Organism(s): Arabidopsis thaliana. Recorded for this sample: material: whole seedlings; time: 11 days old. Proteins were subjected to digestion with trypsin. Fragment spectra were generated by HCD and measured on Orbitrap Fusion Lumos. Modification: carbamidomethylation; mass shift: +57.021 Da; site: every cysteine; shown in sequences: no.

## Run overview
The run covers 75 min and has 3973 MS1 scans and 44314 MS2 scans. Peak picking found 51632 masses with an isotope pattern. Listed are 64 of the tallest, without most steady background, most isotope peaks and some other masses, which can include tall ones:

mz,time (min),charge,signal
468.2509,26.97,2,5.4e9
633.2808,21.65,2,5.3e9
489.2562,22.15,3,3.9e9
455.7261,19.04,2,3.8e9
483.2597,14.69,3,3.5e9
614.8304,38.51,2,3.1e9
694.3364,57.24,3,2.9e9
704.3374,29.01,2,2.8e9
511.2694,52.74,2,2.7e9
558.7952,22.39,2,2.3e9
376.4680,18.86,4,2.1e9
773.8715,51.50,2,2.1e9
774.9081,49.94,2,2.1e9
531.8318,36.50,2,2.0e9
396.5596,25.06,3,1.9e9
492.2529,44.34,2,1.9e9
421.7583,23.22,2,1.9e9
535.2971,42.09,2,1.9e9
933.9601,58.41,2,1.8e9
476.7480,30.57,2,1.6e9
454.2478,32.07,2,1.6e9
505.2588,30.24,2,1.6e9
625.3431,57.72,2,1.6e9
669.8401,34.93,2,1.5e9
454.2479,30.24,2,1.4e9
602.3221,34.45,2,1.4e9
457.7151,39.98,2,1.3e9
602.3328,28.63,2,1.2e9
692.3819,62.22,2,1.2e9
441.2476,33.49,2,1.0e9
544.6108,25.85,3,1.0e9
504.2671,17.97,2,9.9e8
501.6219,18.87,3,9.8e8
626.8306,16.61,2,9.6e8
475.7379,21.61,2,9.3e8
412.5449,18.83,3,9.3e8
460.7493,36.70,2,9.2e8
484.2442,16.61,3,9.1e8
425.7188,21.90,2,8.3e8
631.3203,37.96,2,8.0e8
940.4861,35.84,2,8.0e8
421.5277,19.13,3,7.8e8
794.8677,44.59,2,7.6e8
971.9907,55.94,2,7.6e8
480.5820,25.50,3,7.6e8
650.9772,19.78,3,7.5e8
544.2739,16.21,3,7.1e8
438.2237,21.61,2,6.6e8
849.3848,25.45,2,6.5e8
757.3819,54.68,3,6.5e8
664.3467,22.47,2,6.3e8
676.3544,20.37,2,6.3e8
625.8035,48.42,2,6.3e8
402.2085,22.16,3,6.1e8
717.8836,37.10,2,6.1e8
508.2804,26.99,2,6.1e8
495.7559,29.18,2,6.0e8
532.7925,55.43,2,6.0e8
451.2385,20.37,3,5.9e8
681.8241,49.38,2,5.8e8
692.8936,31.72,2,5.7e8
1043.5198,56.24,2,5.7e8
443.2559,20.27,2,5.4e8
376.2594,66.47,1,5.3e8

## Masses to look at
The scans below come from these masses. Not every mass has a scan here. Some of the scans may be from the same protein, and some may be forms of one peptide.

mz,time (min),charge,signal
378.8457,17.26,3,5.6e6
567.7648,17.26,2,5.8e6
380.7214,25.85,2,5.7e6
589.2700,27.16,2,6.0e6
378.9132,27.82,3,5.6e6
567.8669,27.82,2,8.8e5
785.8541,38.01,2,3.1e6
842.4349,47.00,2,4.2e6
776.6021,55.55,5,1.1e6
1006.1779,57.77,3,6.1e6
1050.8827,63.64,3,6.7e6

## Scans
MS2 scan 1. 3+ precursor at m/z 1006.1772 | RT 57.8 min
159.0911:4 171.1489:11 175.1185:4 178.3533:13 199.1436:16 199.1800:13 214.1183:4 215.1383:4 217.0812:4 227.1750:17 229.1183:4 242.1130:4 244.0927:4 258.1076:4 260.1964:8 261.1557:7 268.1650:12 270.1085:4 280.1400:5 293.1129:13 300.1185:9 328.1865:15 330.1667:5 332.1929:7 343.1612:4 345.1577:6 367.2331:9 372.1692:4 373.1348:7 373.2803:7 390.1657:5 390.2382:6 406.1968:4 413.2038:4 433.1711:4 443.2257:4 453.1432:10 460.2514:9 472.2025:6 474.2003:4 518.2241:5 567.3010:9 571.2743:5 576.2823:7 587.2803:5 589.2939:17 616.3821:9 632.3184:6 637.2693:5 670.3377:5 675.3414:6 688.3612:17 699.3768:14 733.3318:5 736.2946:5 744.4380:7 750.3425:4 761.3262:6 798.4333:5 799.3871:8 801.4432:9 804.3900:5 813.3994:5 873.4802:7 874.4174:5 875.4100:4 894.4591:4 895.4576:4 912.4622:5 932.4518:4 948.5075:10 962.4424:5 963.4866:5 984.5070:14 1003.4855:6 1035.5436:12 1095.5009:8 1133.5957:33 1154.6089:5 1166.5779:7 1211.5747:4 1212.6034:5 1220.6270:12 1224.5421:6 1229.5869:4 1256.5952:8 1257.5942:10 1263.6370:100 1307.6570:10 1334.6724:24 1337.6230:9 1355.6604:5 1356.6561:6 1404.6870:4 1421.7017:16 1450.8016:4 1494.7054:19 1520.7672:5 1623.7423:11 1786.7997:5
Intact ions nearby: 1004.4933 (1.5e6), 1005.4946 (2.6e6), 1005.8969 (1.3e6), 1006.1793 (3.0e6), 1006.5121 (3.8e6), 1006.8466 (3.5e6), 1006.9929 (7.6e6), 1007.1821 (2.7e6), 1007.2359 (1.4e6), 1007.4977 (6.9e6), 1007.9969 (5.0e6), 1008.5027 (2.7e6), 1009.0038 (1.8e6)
Peak identities: 159.0911 immonium W | 171.1489 a2 | 199.1436 b2 | 242.1130 internal-SPG | 260.1964 y2 | 268.1650 internal-PGL | 328.1865 b3 | 343.1612 internal-EVN | 367.2331 internal-PGLV | 373.1348 internal-NEE | 373.2803 y3 | 390.1657 internal-PYE | 472.2025 internal-EVNE | 518.2241 internal-PYEQ | 567.3010 y9(2+) | 616.3821 y5 | 670.3377 b6 | 744.4380 y6 | 761.3262 internal-PYEQGW | 799.3871 b7 | 873.4802 y7 | 894.4591 y16(2+) | 912.4622 b8 | 1133.5957 y9 | 1211.5747 b11-H2O | 1220.6270 y10 | 1229.5869 b11 | 1307.6570 y11 | 1404.6870 y12-NH3 | 1421.7017 y12 | 1520.7672 y13
Best hit: VVEVNEELTESPGLVNSSPYEQGWIIK
How sure: confident
Protein: Glycine cleavage system H protein 2, mitochondrial (GDH2, O82179)
Likely interfering peptide: LLYECAPMSFIVEQAGGK [z=2] - 227.1750 b2 | 261.1557 y3 | 332.1929 y4 | 390.2382 b3 | 460.2514 y5 | 589.2939 y6 | 688.3612 y7 | 750.3425 b6 | 801.4432 y8 | 948.5075 y9 | 1035.5436 y10 | 1166.5779 y11 | 1263.6370 y12 | 1334.6724 y13 | 1494.7054 y14 | 1623.7423 y15 | 1786.7997 y16

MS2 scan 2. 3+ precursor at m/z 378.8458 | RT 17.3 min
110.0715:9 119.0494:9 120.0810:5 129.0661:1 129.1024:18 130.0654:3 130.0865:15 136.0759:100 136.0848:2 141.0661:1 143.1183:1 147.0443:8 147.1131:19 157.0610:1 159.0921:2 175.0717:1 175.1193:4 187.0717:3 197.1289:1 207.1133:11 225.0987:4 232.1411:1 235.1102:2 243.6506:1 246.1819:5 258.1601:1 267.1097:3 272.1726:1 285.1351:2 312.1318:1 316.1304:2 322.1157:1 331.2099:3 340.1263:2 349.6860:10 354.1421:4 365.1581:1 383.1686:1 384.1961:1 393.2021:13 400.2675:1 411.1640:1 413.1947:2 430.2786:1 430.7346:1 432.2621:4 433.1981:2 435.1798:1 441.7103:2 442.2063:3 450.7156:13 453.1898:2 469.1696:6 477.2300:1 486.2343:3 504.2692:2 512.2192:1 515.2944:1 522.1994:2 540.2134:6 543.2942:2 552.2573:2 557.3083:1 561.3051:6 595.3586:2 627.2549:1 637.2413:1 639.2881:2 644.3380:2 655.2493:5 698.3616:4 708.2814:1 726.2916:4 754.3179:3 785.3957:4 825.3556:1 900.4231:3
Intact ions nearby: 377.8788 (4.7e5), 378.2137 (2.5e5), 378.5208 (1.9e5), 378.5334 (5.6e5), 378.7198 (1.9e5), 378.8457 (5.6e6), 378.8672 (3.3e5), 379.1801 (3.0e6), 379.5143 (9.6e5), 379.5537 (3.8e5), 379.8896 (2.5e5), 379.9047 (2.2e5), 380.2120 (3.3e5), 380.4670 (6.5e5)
Peak identities: 110.0715 immonium H | 129.1024 y1-H2O | 130.0865 y1-NH3 | 136.0759 immonium Y | 147.1131 y1 | 159.0921 immonium W | 187.0717 internal-AD | 207.1133 a2 | 225.0987 internal-SH | 235.1102 b2 | 246.1819 y2 | 267.1097 internal-HE | 316.1304 internal-EW | 322.1157 internal-DSH-H2O | 340.1263 internal-DSH | 349.6860 y5(2+) | 354.1421 internal-SHE | 384.1961 y6-H2O(2+) | 393.2021 y6(2+) | 411.1640 internal-ADSH | 432.2621 y3 | 435.1798 internal-HEW-H2O | 441.7103 y7-H2O(2+) | 442.2063 y7-NH3(2+) | 450.7156 y7(2+) | 453.1898 internal-HEW | 469.1696 internal-DSHE | 477.2300 y8-H2O(2+) | 486.2343 y8(2+) | 543.2942 y4-H2O | 552.2573 internal-HEWV | 561.3051 y4 | 698.3616 y5 | 785.3957 y6 | 900.4231 y7
Best hit: YADSHEWVK
How sure: confident
Protein: Glycine cleavage system H protein 2, mitochondrial (GDH2, O82179)

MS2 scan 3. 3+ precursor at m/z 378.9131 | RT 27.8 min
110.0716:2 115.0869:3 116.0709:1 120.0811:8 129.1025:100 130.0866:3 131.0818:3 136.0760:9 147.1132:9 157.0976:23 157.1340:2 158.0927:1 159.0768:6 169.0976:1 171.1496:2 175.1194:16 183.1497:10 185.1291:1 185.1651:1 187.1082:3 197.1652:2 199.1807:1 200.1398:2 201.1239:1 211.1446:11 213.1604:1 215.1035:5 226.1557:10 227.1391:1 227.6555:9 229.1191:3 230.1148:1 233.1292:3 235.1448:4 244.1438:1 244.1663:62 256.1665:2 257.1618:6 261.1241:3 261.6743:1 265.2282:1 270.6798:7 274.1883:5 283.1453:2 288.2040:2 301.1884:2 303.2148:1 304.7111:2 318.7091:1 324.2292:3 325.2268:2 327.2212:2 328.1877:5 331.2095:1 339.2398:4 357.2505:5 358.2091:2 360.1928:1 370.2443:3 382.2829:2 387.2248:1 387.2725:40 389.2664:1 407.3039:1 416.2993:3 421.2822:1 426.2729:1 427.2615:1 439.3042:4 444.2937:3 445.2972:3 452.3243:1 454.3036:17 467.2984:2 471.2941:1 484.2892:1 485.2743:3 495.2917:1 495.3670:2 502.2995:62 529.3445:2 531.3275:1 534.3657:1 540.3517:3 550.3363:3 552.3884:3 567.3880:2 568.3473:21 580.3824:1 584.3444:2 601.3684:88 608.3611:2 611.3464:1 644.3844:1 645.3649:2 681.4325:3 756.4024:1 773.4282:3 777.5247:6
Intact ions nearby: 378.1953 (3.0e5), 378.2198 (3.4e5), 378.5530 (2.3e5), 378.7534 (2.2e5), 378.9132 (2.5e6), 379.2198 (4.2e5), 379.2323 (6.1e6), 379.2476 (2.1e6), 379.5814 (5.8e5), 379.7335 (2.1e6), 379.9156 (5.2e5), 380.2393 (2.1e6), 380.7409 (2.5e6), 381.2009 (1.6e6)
Peak identities: 129.1025 y1-H2O | 130.0866 y1-NH3 | 131.0818 a2 | 147.1132 y1 | 159.0768 b2 | 226.1557 y2-H2O | 227.1391 y2-NH3 | 227.6555 y4(2+) | 230.1148 b3 | 244.1663 y2 | 257.1618 internal-GAK | 324.2292 internal-PLL | 339.2398 y3-H2O | 357.2505 y3 | 358.2091 b4 | 389.2664 y7(2+) | 421.2822 internal-PLLP | 452.3243 internal-KPLL | 454.3036 y4 | 534.3657 internal-PLLPL | 540.3517 a6 | 550.3363 b6-H2O | 567.3880 y5 | 568.3473 b6 | 681.4325 b7 | 777.5247 y7
Best hit: TGAKPLLPLPK
How sure: confident
Protein: Glycosyl hydrolase family protein (BGLC1, A0A1P8BG25)

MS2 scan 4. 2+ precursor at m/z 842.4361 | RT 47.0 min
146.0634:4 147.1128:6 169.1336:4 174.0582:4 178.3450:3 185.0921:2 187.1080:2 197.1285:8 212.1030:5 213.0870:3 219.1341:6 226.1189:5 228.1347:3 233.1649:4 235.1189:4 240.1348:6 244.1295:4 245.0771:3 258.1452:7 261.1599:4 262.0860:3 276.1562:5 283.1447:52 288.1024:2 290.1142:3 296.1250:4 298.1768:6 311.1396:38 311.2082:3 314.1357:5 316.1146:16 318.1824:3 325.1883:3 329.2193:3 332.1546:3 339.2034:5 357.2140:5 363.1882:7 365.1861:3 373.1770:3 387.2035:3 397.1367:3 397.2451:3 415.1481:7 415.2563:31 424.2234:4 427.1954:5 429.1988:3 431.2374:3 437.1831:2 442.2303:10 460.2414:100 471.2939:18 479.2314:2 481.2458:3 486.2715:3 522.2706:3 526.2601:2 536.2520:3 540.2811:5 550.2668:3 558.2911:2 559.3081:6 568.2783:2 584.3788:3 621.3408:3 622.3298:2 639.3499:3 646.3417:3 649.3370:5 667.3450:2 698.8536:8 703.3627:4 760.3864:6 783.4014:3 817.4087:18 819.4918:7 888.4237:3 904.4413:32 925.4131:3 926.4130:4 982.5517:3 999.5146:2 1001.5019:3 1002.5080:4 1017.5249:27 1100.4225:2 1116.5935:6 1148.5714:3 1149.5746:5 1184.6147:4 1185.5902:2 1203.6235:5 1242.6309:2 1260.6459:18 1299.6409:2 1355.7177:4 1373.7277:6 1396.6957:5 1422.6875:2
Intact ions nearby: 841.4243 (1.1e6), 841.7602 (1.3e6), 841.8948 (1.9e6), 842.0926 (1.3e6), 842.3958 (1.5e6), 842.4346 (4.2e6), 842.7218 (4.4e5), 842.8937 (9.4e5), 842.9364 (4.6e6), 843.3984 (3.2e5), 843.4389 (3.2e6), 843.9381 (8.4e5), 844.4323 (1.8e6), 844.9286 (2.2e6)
Peak identities: 147.1128 y1 | 169.1336 internal-VP-CO | 185.0921 internal-PS | 187.1080 internal-SV | 197.1285 internal-VP | 226.1189 internal-GSV-H2O | 233.1649 internal-FI-CO | 244.1295 internal-GSV | 258.1452 y2-H2O | 261.1599 internal-FI | 276.1562 y2 | 283.1447 a2 | 296.1250 internal-PSE-H2O | 311.1396 b2 | 314.1357 internal-PSE | 318.1824 internal-FIG | 357.2140 internal-IGSV | 363.1882 y3 | 424.2234 b3 | 442.2303 y4-H2O | 460.2414 y4 | 481.2458 b4 | 540.2811 a5 | 550.2668 b5-H2O | 559.3081 y5 | 568.2783 b5 | 639.3499 a6 | 646.3417 y6 | 649.3370 b6-H2O | 667.3450 b6 | 703.3627 y7 | 760.3864 y8 | 817.4087 y9 | 904.4413 y10 | 999.5146 y11-H2O | 1017.5249 y11 | 1116.5935 y12 | 1203.6235 y13 | 1242.6309 y14-H2O | 1260.6459 y14 | 1355.7177 y15-H2O | 1373.7277 y15
Best hit: YFIGSVLSGGGSVPSEK
How sure: confident
Protein: Glycosyl hydrolase family protein (BGLC1, A0A1P8BG25)

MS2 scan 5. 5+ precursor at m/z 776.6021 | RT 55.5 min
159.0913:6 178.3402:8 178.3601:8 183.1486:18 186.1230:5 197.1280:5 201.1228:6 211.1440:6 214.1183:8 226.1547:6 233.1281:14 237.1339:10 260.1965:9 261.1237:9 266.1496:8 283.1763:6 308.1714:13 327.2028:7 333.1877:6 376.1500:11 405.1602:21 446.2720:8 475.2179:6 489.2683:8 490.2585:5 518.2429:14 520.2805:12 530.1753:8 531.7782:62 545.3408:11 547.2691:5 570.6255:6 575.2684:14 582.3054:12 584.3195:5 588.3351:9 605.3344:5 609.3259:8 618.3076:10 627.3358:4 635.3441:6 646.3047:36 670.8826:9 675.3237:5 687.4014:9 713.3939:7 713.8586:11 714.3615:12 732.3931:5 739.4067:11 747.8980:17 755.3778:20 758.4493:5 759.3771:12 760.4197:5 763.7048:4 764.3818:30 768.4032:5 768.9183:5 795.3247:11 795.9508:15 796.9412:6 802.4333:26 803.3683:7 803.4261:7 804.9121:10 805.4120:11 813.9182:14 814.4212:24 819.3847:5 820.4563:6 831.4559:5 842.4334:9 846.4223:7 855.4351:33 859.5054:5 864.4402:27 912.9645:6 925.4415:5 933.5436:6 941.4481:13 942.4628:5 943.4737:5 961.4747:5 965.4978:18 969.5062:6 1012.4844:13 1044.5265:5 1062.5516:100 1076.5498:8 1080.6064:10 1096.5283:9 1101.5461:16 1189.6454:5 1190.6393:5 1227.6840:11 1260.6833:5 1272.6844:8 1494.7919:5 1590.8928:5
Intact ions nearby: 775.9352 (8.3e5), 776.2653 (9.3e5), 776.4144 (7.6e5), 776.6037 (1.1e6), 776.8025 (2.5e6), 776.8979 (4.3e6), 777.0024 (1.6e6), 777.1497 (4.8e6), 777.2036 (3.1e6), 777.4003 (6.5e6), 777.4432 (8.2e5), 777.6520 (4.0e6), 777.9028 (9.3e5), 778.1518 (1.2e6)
Peak identities: 237.1339 b2 | 308.1714 b3 | 333.1877 y3 | 446.2720 y4 | 545.3408 y5 | 609.3259 b11(2+) | 675.3237 y20(3+) | 739.4067 b13(2+) | 747.8980 y15(2+) | 758.4493 y8 | 763.7048 y23(3+) | 795.9508 b14(2+) | 805.4120 y16(2+) | 859.5054 b8 | 1012.4844 y20(2+) | 1076.5498 y11 | 1096.5283 y22(2+) | 1189.6454 y12 | 1190.6393 y12+i | 1260.6833 y13 | 1494.7919 y15 | 1590.8928 b14
Best hit: VHAPEIIVDKDIFLPPAPSDDDPHALSCAGGVVLASR
How sure: fairly confident
Protein: V-type proton ATPase subunit E3 (VHA-E3, P0CAN7)

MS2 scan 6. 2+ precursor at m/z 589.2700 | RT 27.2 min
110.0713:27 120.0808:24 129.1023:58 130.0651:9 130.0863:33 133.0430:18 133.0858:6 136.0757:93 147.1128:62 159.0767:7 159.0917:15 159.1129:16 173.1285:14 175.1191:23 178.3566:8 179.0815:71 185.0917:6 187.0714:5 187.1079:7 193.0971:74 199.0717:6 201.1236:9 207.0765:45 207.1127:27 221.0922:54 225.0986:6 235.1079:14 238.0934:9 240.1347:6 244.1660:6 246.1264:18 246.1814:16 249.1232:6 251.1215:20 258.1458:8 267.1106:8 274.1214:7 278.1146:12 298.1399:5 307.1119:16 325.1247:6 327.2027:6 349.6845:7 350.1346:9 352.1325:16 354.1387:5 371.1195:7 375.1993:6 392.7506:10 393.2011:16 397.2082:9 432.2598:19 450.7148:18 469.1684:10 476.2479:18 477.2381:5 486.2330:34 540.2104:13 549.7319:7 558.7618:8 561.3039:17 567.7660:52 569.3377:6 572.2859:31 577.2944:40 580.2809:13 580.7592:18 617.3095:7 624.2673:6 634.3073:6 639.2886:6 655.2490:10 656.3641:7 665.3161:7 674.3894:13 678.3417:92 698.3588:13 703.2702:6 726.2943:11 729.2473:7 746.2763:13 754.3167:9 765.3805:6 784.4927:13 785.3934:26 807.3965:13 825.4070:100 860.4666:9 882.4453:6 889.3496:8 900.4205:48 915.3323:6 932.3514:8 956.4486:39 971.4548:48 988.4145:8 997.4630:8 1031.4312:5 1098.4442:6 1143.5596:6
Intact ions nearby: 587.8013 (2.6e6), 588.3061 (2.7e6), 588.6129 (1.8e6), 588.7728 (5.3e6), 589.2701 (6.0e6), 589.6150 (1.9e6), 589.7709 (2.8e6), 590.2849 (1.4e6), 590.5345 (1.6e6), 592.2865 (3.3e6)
Compared with scan 2, the neutral mass is about 43.01 Da heavier. Recurring here: scan 2's y4, y5, y5(2+), y6, y6(2+), y7, y7(2+) and y8(2+). Shifted by that mass: scan 2's b2 to 278.1146.
Peak identities: 110.0713 immonium H | 129.1023 y1-H2O | 130.0863 y1-NH3 | 136.0757 immonium Y | 147.1128 y1 | 159.0917 immonium W | 179.0815 a1 | 207.0765 b1 | 246.1814 y2 | 278.1146 b2 | 349.6845 y5(2+) | 354.1387 internal-SHE | 393.2011 y6(2+) | 432.2598 y3 | 450.7148 y7(2+) | 469.1684 internal-DSHE | 486.2330 y8(2+) | 561.3039 y4 | 580.7592 prec-NH3(2+) | 698.3588 y5 | 746.2763 b6 | 785.3934 y6 | 900.4205 y7 | 932.3514 b7 | 971.4548 y8 | 1031.4312 b8
Best hit: [+43.0058]-YADSHEWVK
How sure: fairly confident
Protein: Glycine cleavage system H protein 2, mitochondrial (GDH2, O82179)

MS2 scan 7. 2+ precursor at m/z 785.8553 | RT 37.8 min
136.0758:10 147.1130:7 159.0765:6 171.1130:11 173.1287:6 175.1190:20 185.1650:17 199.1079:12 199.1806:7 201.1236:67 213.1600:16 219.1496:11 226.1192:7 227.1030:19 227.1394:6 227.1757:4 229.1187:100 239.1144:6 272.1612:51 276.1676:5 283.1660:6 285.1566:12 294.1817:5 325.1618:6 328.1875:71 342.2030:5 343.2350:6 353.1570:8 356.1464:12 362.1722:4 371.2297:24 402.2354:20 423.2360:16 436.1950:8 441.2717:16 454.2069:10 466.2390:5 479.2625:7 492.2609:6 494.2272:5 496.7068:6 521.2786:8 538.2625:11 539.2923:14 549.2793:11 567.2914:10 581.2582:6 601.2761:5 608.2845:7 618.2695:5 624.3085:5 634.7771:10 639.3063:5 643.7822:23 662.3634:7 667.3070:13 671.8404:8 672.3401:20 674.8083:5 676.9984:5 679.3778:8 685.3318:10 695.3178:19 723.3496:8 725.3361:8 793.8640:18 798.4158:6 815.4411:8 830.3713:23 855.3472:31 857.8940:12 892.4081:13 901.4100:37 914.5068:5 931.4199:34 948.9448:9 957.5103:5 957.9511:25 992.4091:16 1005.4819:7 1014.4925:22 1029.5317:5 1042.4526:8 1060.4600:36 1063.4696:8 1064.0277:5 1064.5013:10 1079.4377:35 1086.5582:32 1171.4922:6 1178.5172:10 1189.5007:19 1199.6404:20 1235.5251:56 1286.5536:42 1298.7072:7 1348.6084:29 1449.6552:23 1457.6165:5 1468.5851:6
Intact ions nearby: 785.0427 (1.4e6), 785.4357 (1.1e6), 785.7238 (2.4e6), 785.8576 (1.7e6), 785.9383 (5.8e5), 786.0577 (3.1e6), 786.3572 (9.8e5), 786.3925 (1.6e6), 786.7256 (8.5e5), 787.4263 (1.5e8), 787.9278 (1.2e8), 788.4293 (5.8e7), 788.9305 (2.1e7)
Peak identities: 136.0758 immonium Y | 171.1130 b2 | 175.1190 y1 | 276.1676 y2 | 285.1566 b3 | 356.1464 internal-PEE | 423.2360 y3 | 494.2272 b5-NH3 | 538.2625 y4 | 634.7771 y10-H2O(2+) | 643.7822 y10(2+) | 667.3070 y5 | 830.3713 y6 | 931.4199 y7 | 1042.4526 y8-H2O | 1060.4600 y8 | 1171.4922 y9-H2O | 1189.5007 y9 | 1286.5536 y10 | 1457.6165 y12
Best hit: LGNPEETYEDFTR
How sure: confident
Protein: Actin-depolymerizing factor 10 (ADF10, Q9LQ81)
Likely interfering peptide: DLVLLSGAHTIGVSHCSSMNTR [z=3] - 229.1187 b2 | 328.1875 b3 | 441.2717 b4 | 608.2845 y5 | 695.3178 y6 | 855.3472 y7 | 992.4091 y8 | 1079.4377 y9 | 1235.5251 y11 | 1348.6084 y12 | 1449.6552 y13

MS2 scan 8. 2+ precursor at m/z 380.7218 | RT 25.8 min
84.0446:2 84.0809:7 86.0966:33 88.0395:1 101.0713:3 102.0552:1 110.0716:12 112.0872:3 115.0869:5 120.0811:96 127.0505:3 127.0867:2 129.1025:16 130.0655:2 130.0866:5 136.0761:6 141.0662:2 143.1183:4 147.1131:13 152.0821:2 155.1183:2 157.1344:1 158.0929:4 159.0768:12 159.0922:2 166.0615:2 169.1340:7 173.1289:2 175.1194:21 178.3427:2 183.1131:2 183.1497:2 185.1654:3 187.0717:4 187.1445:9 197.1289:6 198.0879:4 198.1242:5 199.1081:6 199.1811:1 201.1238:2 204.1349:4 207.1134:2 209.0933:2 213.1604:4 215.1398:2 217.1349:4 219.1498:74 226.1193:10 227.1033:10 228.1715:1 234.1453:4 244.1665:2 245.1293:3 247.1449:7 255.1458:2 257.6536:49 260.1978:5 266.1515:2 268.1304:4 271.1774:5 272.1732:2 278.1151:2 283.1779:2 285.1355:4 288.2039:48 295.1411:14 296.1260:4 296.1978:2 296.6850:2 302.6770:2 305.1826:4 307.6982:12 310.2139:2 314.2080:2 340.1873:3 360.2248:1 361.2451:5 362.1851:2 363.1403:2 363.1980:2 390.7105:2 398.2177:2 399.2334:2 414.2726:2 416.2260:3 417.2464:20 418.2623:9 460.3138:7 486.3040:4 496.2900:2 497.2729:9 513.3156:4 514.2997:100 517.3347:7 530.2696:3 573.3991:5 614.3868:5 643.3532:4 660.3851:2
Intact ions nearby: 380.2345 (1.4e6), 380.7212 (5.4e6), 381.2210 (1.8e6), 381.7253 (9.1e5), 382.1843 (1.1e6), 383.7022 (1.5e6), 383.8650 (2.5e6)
Peak identities: 84.0809 immonium K-NH3 | 120.0811 immonium F | 129.1025 a2 | 130.0866 y1-NH3 | 147.1131 y1 | 204.1349 y2 | 302.6770 y6(2+) | 360.2248 y4
Best hit: GVPFVGGK
How sure: fairly confident
Protein: Glycosyl hydrolase family protein (BGLC1, A0A1P8BG25)

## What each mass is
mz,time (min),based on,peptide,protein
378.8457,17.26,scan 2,YADSHEWVK,GDH2
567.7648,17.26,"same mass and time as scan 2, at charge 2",YADSHEWVK,GDH2
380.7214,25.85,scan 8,GVPFVGGK,BGLC1
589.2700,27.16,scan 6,[+43.0058]-YADSHEWVK,GDH2
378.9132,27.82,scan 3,TGAKPLLPLPK,BGLC1
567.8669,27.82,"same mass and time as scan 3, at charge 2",TGAKPLLPLPK,BGLC1
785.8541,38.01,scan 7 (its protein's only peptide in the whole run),LGNPEETYEDFTR,ADF10 (rests on one peptide)
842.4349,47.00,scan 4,YFIGSVLSGGGSVPSEK,BGLC1
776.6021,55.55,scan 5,VHAPEIIVDKDIFLPPAPSDDDPHALSCAGGVVLASR,VHA-E3
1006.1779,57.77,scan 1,VVEVNEELTESPGLVNSSPYEQGWIIK,GDH2
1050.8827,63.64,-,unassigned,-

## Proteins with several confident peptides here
- Scans 1, 2 and 6: 2 peptides of Glycine cleavage system H protein 2, mitochondrial (GDH2, O82179). These scans cover residues 34-42 and 101-127 of its 156 residues.
- Scans 3, 4 and 8: 3 peptides of Glycosyl hydrolase family protein (BGLC1, A0A1P8BG25). These scans cover residues 147-163, 289-296 and 495-505 of its 702 residues.